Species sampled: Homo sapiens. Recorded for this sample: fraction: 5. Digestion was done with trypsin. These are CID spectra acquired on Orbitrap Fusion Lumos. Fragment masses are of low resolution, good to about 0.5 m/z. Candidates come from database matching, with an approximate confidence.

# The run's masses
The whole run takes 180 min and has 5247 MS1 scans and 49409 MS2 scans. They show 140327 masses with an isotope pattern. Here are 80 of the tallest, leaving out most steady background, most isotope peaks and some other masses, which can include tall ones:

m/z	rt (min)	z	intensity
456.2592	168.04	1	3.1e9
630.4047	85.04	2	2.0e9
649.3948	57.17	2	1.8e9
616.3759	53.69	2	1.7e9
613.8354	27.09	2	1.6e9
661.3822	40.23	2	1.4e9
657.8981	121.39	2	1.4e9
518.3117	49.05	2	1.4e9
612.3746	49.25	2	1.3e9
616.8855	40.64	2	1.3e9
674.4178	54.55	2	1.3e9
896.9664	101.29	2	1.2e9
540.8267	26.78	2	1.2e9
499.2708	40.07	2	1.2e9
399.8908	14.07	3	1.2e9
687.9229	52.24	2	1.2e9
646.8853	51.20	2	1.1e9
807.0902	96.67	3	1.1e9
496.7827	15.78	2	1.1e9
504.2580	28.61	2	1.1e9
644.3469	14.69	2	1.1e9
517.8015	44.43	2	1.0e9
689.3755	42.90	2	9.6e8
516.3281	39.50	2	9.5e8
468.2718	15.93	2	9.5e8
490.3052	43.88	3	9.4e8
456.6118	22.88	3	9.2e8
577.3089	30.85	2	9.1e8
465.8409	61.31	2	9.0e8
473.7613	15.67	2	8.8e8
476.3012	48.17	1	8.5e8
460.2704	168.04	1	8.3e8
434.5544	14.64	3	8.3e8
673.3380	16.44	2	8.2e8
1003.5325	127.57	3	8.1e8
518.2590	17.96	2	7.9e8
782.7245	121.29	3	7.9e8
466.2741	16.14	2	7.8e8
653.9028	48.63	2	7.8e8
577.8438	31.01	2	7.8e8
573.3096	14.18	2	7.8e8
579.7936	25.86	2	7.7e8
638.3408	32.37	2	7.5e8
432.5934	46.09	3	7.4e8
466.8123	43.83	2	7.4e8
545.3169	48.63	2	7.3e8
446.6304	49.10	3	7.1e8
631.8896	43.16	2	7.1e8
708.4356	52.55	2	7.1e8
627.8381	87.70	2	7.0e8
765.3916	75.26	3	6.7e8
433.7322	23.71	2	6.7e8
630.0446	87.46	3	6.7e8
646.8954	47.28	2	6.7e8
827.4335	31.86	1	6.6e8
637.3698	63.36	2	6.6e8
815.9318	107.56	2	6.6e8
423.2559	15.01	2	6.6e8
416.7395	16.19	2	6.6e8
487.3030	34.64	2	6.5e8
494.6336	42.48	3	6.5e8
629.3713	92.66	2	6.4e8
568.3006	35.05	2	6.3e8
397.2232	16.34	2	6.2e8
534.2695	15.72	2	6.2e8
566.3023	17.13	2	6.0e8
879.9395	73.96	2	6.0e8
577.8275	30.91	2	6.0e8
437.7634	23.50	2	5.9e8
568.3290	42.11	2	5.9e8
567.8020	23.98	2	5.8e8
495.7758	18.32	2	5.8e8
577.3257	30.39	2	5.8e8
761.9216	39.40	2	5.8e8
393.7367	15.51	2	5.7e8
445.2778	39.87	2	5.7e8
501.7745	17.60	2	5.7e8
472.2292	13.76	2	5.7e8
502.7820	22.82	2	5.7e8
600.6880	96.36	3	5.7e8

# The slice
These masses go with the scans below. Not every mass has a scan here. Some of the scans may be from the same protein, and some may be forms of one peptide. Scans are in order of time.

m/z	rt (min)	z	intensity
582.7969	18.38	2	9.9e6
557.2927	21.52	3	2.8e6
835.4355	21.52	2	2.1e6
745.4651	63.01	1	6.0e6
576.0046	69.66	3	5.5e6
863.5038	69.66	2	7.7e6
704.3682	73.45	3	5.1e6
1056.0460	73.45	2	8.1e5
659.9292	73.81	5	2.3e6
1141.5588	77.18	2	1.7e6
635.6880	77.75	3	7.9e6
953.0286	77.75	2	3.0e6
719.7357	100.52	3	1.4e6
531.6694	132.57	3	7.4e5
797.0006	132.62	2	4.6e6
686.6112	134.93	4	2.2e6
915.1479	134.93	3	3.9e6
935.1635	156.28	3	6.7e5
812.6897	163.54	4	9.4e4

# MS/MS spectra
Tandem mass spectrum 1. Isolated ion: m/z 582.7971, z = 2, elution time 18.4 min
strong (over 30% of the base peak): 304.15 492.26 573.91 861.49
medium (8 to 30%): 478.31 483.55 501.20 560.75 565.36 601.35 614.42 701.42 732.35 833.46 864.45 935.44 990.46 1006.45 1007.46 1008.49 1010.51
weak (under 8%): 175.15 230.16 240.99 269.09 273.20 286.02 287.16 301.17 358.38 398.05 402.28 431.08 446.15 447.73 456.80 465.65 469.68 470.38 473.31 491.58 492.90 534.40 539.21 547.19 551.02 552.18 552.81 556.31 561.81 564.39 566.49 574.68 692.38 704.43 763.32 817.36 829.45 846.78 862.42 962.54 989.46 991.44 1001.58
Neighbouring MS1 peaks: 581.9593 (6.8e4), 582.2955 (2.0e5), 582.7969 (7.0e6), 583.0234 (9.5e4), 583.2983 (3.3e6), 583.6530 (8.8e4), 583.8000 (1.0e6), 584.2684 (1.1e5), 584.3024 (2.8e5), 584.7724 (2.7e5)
Sequence: (tmt)-ATAQMEER
Posterior probability: 0.99
Not ruled out: -
Source protein: Microtubule-associated serine/threonine-protein kinase 4 (MAST4, O15021) (or a close relative)
Peaks accounted for:
y1 175.15
a1 273.20
y2-17 287.16
b1 301.17
y2 304.15
b2 402.28
b3 473.31
y4-17 547.19
precursor-18^2 573.91
b4 601.35
y5 692.38
a5 704.43
b5 732.35
y6 763.32
a6 833.46
b6 861.49
b6 M+1 862.42
y7 864.45
b7 990.46
b7 M+1 991.44

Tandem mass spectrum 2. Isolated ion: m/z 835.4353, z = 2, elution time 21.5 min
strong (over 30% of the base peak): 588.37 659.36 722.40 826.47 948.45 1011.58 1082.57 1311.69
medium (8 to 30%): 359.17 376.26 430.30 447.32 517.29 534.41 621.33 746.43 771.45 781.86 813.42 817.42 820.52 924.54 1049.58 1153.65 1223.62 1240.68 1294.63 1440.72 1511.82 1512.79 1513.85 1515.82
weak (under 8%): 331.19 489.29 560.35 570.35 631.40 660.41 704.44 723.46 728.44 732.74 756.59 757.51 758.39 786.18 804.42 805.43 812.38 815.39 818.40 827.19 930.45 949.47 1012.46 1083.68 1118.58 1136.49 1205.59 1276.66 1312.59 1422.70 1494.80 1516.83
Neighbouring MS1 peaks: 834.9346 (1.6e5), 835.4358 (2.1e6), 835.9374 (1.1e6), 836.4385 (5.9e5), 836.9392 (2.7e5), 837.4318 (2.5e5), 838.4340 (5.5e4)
Sequence: (tmt)-EASAASSDTSSAK(tmt)
Posterior probability: 0.99
Not ruled out: -
Source protein: Microtubule-associated serine/threonine-protein kinase 4 (MAST4, O15021)
Peaks accounted for:
a1 331.19
b1 359.17
y1 376.26
b2 430.30
y2 447.32
a3 489.29
b3 517.29
y3 534.41
a4 560.35
b4-18 570.35
b4 588.37
y4 621.33
a5 631.40
b5 659.36
b5 M+1 660.41
y5-18 704.44
y5 722.40
y5 M+1 723.46
b6-18 728.44
b6 746.43
b7-18 815.39
y6-17 820.52
precursor-18^2 826.47
y7 924.54
b8-18 930.45
b8 948.45
b8 M+1 949.47
y8 1011.58
y8 M+1 1012.46
b9 1049.58
y9 1082.57
y9 M+1 1083.68
b10-18 1118.58
y10 1153.65
b11-18 1205.59
b11 1223.62
y11 1240.68
b12-18 1276.66
b12 1294.63
y12 1311.69
y12 M+1 1312.59

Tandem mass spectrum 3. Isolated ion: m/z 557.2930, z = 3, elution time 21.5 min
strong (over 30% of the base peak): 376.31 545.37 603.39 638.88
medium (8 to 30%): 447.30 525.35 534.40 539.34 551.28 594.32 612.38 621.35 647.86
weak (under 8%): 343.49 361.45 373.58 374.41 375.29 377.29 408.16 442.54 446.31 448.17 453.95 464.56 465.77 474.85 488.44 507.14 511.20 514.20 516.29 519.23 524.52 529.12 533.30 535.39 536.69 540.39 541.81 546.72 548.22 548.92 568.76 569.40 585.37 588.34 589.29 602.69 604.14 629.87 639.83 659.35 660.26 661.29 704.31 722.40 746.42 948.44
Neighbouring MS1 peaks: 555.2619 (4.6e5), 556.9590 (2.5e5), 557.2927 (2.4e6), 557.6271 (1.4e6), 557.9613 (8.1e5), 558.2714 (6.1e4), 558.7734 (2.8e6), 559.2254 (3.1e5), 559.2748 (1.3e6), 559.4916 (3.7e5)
The same neutral mass as scan 2, at another charge and at about the same time. The peaks in common include scan 2's b5, b6, b8, y1, y2, y3, y4 and y5.
Sequence: (tmt)-EASAASSDTSSAK(tmt)
Posterior probability: 0.99
Not ruled out: -
Source protein: Microtubule-associated serine/threonine-protein kinase 4 (MAST4, O15021)
Peaks accounted for:
y1 376.31
y1 M+1 377.29
y2 447.30
y2 M+1 448.17
b8-18^2 465.77
b8^2 474.85
b9^2 525.35
y3 534.40
y3 M+1 535.39
y9^2 541.81
precursor-18^3 551.28
b4 588.34
b11-18^2 or y4-18 603.39
b11^2 612.38
y4 621.35
b12-18^2 638.88
b5 659.35
b5 M+1 660.26
y5 722.40
b6 746.42
b8 948.44

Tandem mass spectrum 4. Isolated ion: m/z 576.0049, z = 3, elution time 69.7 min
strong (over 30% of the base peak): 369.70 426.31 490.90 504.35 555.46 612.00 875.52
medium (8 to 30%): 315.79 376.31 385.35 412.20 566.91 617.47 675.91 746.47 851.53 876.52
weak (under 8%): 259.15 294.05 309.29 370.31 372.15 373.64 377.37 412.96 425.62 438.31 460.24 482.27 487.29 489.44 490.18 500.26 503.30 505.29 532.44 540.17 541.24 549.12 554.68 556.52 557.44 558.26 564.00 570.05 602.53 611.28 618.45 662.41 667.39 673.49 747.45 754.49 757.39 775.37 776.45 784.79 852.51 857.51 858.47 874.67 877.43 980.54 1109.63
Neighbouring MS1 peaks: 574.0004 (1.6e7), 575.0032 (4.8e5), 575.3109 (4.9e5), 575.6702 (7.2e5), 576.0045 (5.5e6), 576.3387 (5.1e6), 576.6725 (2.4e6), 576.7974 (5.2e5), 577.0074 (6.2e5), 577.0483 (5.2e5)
Sequence: (tmt)-K(tmt)C(triox)LEELQK(tmt)
Posterior probability: 0.90
Not ruled out: -
Source protein: Proteasome subunit beta type-2 (PSMB2, P49721)
Peaks accounted for:
y3^2 309.29
b2^2 369.70
y1 376.31
y1 M+1 377.37
b3^2 426.31
y5^2 438.31
b4^2 490.90
y2 504.35
y2 M+1 505.29
b5^2 555.46
b6^2 612.00
y3 617.47
y3 M+1 618.45
b7^2 675.91
y4 746.47
y4 M+1 747.45
b3 851.53
b3 M+1 852.51
y5-18 857.51
y5 875.52
y5 M+1 876.52
b4 980.54
b5 1109.63

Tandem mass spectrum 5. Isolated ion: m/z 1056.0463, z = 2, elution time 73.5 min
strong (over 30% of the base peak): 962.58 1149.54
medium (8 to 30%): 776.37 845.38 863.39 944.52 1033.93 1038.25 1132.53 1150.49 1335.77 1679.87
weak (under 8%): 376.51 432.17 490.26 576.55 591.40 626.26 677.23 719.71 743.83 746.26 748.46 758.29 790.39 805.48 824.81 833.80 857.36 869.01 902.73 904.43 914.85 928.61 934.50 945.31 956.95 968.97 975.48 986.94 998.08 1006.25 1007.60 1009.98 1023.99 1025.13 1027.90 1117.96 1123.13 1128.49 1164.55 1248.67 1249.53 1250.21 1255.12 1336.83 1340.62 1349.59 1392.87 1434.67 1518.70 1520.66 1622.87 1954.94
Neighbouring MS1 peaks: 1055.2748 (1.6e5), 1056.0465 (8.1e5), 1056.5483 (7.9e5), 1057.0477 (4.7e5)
Sequence: (tmt)-SDGSTVSVPMMAQTNK(tmt)
Posterior probability: 0.99
Not ruled out: -
Source protein: Plasminogen activator inhibitor 1 (SERPINE1, P05121)
Peaks accounted for:
b2 432.17
y2 490.26
y3 591.40
b5 677.23
a6 748.46
b6-18 758.29
b6 776.37
y5 790.39
b7-18 845.38
b7 863.39
y6-17 904.43
a8 934.50
b8-18 944.52
b8 962.58
y8-17 1132.53
y8 1149.54
y8 M+1 1150.49
y9 1248.67
y9 M+1 1249.53
y10 1335.77
y10 M+1 1336.83
y11 1434.67
y12-17 1518.70
b13 1520.66
y13 1622.87
y14 1679.87

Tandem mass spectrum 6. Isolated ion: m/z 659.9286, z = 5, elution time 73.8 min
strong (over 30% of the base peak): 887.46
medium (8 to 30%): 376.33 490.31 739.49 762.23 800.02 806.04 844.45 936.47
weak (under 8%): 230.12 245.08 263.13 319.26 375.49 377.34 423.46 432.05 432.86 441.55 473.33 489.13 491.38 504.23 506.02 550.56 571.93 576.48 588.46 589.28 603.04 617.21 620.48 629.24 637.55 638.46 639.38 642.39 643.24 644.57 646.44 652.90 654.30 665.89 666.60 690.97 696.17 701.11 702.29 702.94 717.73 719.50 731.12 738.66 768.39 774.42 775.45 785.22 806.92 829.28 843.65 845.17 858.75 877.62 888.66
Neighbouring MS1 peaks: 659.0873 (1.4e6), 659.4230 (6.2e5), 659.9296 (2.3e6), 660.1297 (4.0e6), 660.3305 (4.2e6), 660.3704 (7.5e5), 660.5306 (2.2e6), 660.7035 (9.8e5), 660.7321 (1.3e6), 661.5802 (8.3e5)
Sequence: unassigned

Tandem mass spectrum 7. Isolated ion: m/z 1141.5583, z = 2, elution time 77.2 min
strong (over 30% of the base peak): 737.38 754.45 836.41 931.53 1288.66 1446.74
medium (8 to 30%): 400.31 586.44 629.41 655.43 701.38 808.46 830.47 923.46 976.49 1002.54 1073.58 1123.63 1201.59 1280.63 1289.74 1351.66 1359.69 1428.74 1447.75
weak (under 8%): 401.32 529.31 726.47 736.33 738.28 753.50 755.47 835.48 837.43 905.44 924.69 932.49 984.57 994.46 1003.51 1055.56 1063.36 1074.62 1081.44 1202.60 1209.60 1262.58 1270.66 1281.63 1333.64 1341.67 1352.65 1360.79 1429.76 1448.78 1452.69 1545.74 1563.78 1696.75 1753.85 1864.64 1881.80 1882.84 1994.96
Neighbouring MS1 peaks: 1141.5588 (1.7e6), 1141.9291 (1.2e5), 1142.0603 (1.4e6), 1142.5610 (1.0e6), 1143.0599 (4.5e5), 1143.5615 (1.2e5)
Sequence: (tmt)-AVEGC(triox)VSASQAATEDGQLLR
Posterior probability: 0.80
Not ruled out: something else (0.20)
Source protein: Talin-1 (TLN1, Q9Y490), if the peptide is right
Peaks accounted for:
b2 400.31
y3 401.32
y5 or b4 586.44
y6 701.38
b5 737.38
b5 M+1 738.28
a6 808.46
y7 830.47
b6 836.41
b6 M+1 837.43
b7-18 905.44
b7 923.46
y8 931.53
y8 M+1 932.49
b8-18 976.49
y9-18 984.57
b8 994.46
y9 1002.54
y9 M+1 1003.51
y10-18 1055.56
y10 1073.58
y10 M+1 1074.62
b9 1081.44
y11 1201.59
y11 M+1 1202.60
b10 1209.60
b11-18 1262.58
y12-18 1270.66
b11 1280.63
b11 M+1 1281.63
y12 1288.66
y12 M+1 1289.74
b12-18 1333.64
y13-18 1341.67
b12 1351.66
b12 M+1 1352.65
y13 1359.69
y13 M+1 1360.79
y14-18 1428.74
y14 1446.74
y14 M+1 1447.75
b13 1452.69
y15 1545.74
b14-18 1563.78
b17 1881.80
y18 1882.84
b18 1994.96

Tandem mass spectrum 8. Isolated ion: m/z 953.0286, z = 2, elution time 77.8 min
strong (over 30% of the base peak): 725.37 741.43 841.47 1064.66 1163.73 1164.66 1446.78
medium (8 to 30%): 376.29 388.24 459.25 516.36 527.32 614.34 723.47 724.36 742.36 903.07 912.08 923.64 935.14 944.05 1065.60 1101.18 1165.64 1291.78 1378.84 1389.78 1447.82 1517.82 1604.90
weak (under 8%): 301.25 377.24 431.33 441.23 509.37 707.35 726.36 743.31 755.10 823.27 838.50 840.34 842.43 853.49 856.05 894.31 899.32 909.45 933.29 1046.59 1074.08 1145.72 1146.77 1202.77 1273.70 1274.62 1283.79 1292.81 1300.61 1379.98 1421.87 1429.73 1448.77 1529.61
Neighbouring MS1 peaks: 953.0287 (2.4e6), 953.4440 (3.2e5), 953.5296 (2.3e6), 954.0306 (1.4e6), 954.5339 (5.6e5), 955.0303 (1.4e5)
Sequence: (tmt)-ASAGPQPLLVQSC(triox)K(tmt)
Posterior probability: 0.90
Not ruled out: -
Source protein: Talin-1 (TLN1, Q9Y490)
Peaks accounted for:
b1 301.25
y1 376.29
y1 M+1 377.24
b2 388.24
a3 431.33
b3-18 441.23
b3 459.25
y2-18 509.37
b4 516.36
y2 527.32
y3 614.34
b6-18 723.47
b6-17 or y4-18 724.36
y4-17 725.37
y4-17 M+1 726.36
b6 741.43
y4 742.36
y4 M+1 743.31
b7 838.50
y5 841.47
y5 M+1 842.43
a8 923.64
precursor-18^2 944.05
b9-18 1046.59
b9 1064.66
b9 M+1 1065.60
b10-18 1145.72
b10 1163.73
y8 1164.66
y8 M+1 1165.64
b11-18 1273.70
b11 1291.78
b12 1378.84
b12 M+1 1379.98
y10 1389.78
y11-17 1429.73
y11 1446.78
y11 M+1 1447.82
y12 1517.82
y13 1604.90

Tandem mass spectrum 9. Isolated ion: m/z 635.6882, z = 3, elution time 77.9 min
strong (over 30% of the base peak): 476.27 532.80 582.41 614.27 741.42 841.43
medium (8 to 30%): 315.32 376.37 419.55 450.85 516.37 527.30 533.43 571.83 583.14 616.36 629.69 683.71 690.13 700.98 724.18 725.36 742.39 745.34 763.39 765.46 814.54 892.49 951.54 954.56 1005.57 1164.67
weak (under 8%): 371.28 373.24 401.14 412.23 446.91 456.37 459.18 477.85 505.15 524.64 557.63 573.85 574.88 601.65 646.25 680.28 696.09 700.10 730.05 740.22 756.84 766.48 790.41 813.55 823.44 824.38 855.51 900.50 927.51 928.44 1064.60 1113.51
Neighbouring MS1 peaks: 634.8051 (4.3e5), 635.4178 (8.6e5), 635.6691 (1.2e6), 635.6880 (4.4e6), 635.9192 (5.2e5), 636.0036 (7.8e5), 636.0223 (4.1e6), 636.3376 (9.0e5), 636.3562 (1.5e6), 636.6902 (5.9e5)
The same neutral mass as scan 8, in a different charge state and at about the same time. The peaks in common include that scan's b6, b9, y1, y2, y3, y4, y5 and y8.
Sequence: (tmt)-ASAGPQPLLVQSC(triox)K(tmt)
Posterior probability: 0.90
Not ruled out: -
Source protein: Talin-1 (TLN1, Q9Y490)
Peaks accounted for:
y1 376.37
b3 459.18
b8^2 476.27
y6^2 477.85
b4 516.37
y2 527.30
b9^2 532.80
b10^2 582.41
y8^2 583.14
y3 614.27
precursor-18^3 629.69
b12^2 690.13
y11^2 724.18
y4-17 725.36
b6 741.42
y4 742.39
b13^2 765.46
y5-18 823.44
y5 841.43
b8 951.54
y6 954.56
b9 1064.60
y8 1164.67

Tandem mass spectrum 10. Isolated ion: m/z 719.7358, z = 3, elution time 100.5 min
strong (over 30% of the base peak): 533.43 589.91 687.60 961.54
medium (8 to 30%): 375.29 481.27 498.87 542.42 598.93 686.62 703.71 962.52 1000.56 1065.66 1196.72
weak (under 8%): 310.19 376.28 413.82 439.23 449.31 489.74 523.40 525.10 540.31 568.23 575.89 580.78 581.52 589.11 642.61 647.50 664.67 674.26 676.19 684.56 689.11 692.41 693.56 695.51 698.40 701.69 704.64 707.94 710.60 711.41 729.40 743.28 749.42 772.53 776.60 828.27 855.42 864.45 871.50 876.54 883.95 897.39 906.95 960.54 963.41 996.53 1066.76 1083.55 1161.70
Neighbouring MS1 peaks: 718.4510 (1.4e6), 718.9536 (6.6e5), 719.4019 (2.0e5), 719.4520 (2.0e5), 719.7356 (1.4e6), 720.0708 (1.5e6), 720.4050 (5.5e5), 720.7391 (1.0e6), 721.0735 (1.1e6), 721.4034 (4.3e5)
Sequence: (tmt)-GLQNSPAVSLPDPEFK(tmt)
Posterior probability: 0.99
Not ruled out: -
Source protein: Microtubule-associated serine/threonine-protein kinase 4 (MAST4, O15021)
Peaks accounted for:
y4^2 375.29
y6^2 481.27
b8^2 498.87
y2 523.40
b9-18^2 533.43
b9^2 542.42
b10-18^2 589.91
b10^2 598.93
b11^2 647.50
b5 729.40
y4 749.42
y5 864.45
b7 897.39
y6 961.54
y6 M+1 962.52
b8 996.53
b9-18 1065.66
b9-18 M+1 1066.76
b9 1083.55
y8 1161.70
b10 1196.72

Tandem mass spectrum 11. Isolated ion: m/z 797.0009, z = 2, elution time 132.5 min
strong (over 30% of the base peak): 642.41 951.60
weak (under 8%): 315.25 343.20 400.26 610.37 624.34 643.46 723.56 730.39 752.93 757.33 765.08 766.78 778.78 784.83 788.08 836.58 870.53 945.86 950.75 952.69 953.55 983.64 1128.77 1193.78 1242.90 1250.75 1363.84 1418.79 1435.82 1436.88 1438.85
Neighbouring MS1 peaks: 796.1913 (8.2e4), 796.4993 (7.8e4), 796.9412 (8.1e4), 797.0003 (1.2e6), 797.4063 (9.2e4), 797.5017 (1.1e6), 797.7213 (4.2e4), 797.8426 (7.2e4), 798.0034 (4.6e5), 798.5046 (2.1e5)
Sequence: (tmt)-LGPLLLDPSLAVR
Posterior probability: 0.99
Not ruled out: -
Source protein: HEAT repeat-containing protein 3 (HEATR3, Q7Z4Q2)
Peaks accounted for:
a1 315.25
b1 343.20
b2 400.26
b4 610.37
y6-18 624.34
y6 642.41
y6 M+1 643.46
b5 723.56
y7 757.33
precursor-18^2 788.08
b6 836.58
y8 870.53
b7 951.60
b7 M+1 952.69
y11 1193.78
y12 1250.75

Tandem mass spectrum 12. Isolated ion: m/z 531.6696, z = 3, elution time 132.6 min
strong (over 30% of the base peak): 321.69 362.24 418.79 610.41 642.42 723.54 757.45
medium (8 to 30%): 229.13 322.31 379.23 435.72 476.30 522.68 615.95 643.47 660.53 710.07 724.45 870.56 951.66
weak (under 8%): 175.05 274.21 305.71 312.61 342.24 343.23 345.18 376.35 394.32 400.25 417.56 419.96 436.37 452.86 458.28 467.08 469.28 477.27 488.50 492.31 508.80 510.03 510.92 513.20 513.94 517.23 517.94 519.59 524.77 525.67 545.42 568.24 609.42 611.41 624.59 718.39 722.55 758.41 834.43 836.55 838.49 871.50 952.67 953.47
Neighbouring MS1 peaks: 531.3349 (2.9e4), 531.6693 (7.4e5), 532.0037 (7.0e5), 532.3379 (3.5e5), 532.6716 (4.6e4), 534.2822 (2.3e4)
Same neutral mass as scan 11, at another charge and at about the same time. Shared peaks include that scan's b4, b5, b6, b7, y6, y7 and y8.
Sequence: (tmt)-LGPLLLDPSLAVR
Posterior probability: 0.99
Not ruled out: -
Source protein: HEAT repeat-containing protein 3 (HEATR3, Q7Z4Q2)
Peaks accounted for:
y1 175.05
y2 274.21
y6^2 321.69
y3 345.18
b5^2 362.24
y7^2 379.23
b6^2 418.79
y8^2 435.72
y4 458.28
b7^2 476.30
y9^2 492.31
b8^2 524.77
y5 545.42
b4 610.41
b4 M+1 611.41
b10-18^2 615.95
y6 642.42
y6 M+1 643.47
b11^2 660.53
b12^2 710.07
b5 723.54
b5 M+1 724.45
y7 757.45
y7 M+1 758.41
b6 836.55
y8 870.56
y8 M+1 871.50
b7 951.66
b7 M+1 952.67

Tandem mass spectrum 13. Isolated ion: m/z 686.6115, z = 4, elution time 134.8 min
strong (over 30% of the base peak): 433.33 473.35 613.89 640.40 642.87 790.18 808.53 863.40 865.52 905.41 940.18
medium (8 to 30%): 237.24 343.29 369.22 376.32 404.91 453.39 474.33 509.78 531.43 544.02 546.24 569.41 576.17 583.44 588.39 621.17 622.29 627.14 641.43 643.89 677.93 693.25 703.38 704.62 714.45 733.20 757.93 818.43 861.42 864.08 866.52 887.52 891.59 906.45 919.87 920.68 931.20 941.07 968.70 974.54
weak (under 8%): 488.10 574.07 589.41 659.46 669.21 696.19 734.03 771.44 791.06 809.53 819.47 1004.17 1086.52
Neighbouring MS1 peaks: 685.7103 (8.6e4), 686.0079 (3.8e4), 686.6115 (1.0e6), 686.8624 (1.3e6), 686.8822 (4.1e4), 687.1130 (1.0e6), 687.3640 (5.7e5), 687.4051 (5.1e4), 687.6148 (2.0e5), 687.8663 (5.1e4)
Sequence: (tmt)-IPEAPAGPPSDFGLFLSDDDPK(tmt)
Posterior probability: 0.99
Not ruled out: -
Source protein: Talin-1 (TLN1, Q9Y490)
Peaks accounted for:
y2^2 237.24
b1 343.29
y1 376.32
b7^2 433.33
y6^2 453.39
y2 473.35
y2 M+1 474.33
y7^2 509.78
b3 569.41
y8^2 583.44
y3 588.39
y3 M+1 589.41
b4 640.40
b4 M+1 641.43
y4 703.38
b14^2 790.18
b6 808.53
b6 M+1 809.53
y5 818.43
y5 M+1 819.47
b15^2 863.40
b7 865.52
b7 M+1 866.52
y14^2 891.59
y6 905.41
y6 M+1 906.45
y15^2 940.18
y16^2 968.70
y17^2 1004.17

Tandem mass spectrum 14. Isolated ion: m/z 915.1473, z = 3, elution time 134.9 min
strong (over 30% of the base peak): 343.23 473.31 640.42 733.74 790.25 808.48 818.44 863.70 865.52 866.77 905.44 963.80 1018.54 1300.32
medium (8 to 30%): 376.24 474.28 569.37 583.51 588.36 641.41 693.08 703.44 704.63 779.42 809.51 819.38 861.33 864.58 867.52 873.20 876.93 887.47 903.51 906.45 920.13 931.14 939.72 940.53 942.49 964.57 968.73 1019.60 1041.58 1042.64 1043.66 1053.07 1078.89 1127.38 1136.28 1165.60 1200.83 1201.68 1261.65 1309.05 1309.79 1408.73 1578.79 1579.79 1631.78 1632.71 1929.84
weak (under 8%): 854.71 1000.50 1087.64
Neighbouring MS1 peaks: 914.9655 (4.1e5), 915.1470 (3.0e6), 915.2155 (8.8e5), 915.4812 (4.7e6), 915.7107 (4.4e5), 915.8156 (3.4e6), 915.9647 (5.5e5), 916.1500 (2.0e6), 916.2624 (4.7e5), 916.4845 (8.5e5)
The same neutral mass as scan 13, in a different charge state and at about the same time. Shared peaks include that scan's y1, y2, y3, y4, y5, y6, y8^2 and y16^2.
Sequence: (tmt)-IPEAPAGPPSDFGLFLSDDDPK(tmt)
Posterior probability: 0.99
Not ruled out: -
Source protein: Talin-1 (TLN1, Q9Y490)
Peaks accounted for:
b1 343.23
y1 376.24
y2 473.31
y2 M+1 474.28
b3 569.37
y8^2 583.51
y3 588.36
b4 640.42
b4 M+1 641.41
y4 703.44
b13^2 733.74
b14^2 790.25
b6 808.48
b6 M+1 809.51
y5 818.44
y5 M+1 819.38
b15-18^2 854.71
b15^2 863.70
b7 865.52
y6-18 887.47
y6 905.44
y6 M+1 906.45
b16^2 920.13
y15-18^2 931.14
b17^2 963.80
y16^2 968.73
y7-18 1000.50
y7 1018.54
y7 M+1 1019.60
b9-18 1041.58
b9-18 M+1 1042.64
b20^2 1136.28
y8 1165.60
b11 1261.65
b12 1408.73
b14 1578.79
b14 M+1 1579.79

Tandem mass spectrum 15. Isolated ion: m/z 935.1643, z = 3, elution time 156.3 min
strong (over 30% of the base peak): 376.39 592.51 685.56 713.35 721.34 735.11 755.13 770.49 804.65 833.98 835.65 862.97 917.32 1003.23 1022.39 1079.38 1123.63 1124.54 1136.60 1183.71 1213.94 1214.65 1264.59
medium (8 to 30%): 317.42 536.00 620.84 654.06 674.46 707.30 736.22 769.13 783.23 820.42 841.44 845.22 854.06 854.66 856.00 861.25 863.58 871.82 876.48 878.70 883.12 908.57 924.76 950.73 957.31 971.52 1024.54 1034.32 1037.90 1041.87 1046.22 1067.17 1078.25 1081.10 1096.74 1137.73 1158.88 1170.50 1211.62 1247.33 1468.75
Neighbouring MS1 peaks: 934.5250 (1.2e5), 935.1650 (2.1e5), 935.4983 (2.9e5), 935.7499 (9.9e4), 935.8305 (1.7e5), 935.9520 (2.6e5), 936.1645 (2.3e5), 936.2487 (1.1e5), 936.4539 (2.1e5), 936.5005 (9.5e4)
Sequence: (tmt)-AVSSAIAQLLGEVAQGN(deam)ENYAGIAAR
Posterior probability: 0.60
Not ruled out: (tmt)-AVSSAIAQLLGEVAQGNEN(deam)YAGIAAR (0.25); something else (0.15)
Localization is not certain.
Source protein: Talin-1 (TLN1, Q9Y490)
Peaks accounted for, assuming the first:
y3 317.42
b9^2 536.00
y7 721.34
b13^2 735.11
b14^2 770.49
y8 835.65
b16-18^2 854.06
b16^2 862.97
y10 1079.38
b20^2 1123.63
y11 1136.60
y11 M+1 1137.73
b10 1183.71
y12 1264.59
b13 1468.75

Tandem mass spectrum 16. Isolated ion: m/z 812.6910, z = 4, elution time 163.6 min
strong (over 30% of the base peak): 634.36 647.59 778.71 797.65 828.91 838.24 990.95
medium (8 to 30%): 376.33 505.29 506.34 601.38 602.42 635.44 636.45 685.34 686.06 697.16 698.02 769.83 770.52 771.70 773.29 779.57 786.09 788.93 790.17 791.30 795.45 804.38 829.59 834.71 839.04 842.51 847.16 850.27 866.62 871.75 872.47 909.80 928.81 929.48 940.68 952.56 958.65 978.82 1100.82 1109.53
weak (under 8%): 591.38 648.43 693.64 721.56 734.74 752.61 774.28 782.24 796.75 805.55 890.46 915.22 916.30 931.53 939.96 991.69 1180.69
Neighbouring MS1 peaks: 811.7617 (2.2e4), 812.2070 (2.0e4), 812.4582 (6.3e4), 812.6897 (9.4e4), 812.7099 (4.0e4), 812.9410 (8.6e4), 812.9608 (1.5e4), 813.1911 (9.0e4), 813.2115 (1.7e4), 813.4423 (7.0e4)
Sequence: (tmt)-GNTVPGYDFLVNSVWPQIVQGLEEK(tmt)
Posterior probability: 0.99
Not ruled out: -
Source protein: Conserved oligomeric Golgi complex subunit 2 (COG2, Q14746)
Peaks accounted for:
y1 376.33
y2 505.29
y2 M+1 506.34
b4 601.38
b4 M+1 602.42
y3 634.36
y3 M+1 635.44
b10^2 647.59
y11^2 778.71
b13^2 797.65
y5 804.38
y5 M+1 805.55
b14-18^2 838.24
b14^2 847.16
y13^2 871.75
a7 890.46
y14^2 928.81
b15^2 939.96
b18^2 1109.53
b9 1180.69

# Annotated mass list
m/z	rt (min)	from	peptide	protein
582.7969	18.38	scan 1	(tmt)-ATAQMEER	MAST4 (or a close relative)
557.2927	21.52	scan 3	(tmt)-EASAASSDTSSAK(tmt)	MAST4
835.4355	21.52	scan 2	(tmt)-EASAASSDTSSAK(tmt)	MAST4
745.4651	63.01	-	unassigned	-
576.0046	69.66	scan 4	(tmt)-K(tmt)C(triox)LEELQK(tmt)	PSMB2
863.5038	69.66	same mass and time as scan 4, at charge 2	(tmt)-K(tmt)C(triox)LEELQK(tmt)	PSMB2
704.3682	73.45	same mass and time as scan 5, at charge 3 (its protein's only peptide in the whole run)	(tmt)-SDGSTVSVPMMAQTNK(tmt)	SERPINE1 (rests on one peptide)
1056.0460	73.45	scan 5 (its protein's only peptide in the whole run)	(tmt)-SDGSTVSVPMMAQTNK(tmt)	SERPINE1 (rests on one peptide)
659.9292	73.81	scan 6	unassigned	-
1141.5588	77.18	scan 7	(tmt)-AVEGC(triox)VSASQAATEDGQLLR (uncertain)	TLN1, if the peptide is right
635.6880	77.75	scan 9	(tmt)-ASAGPQPLLVQSC(triox)K(tmt)	TLN1
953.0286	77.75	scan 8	(tmt)-ASAGPQPLLVQSC(triox)K(tmt)	TLN1
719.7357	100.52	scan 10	(tmt)-GLQNSPAVSLPDPEFK(tmt)	MAST4
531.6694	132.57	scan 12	(tmt)-LGPLLLDPSLAVR	HEATR3
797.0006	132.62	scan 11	(tmt)-LGPLLLDPSLAVR	HEATR3
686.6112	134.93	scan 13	(tmt)-IPEAPAGPPSDFGLFLSDDDPK(tmt)	TLN1
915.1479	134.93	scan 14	(tmt)-IPEAPAGPPSDFGLFLSDDDPK(tmt)	TLN1
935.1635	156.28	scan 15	(tmt)-AVSSAIAQLLGEVAQGN(deam)ENYAGIAAR (site uncertain)	TLN1
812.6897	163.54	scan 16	(tmt)-GNTVPGYDFLVNSVWPQIVQGLEEK(tmt)	COG2

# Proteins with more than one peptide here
- Scans 1, 2, 3 and 10: 3 peptides of Microtubule-associated serine/threonine-protein kinase 4 (MAST4, O15021). These scans cover residues 383-390, 1882-1897 and 2474-2486 of its 2623 residues. 1 of the peptides could also come from a close relative.
- Scans 8, 9, 13, 14 and 15: 3 peptides of Talin-1 (TLN1, Q9Y490). These scans cover residues 36-57, 944-957 and 1097-1122 of its 2541 residues. Scan 7 may belong here too.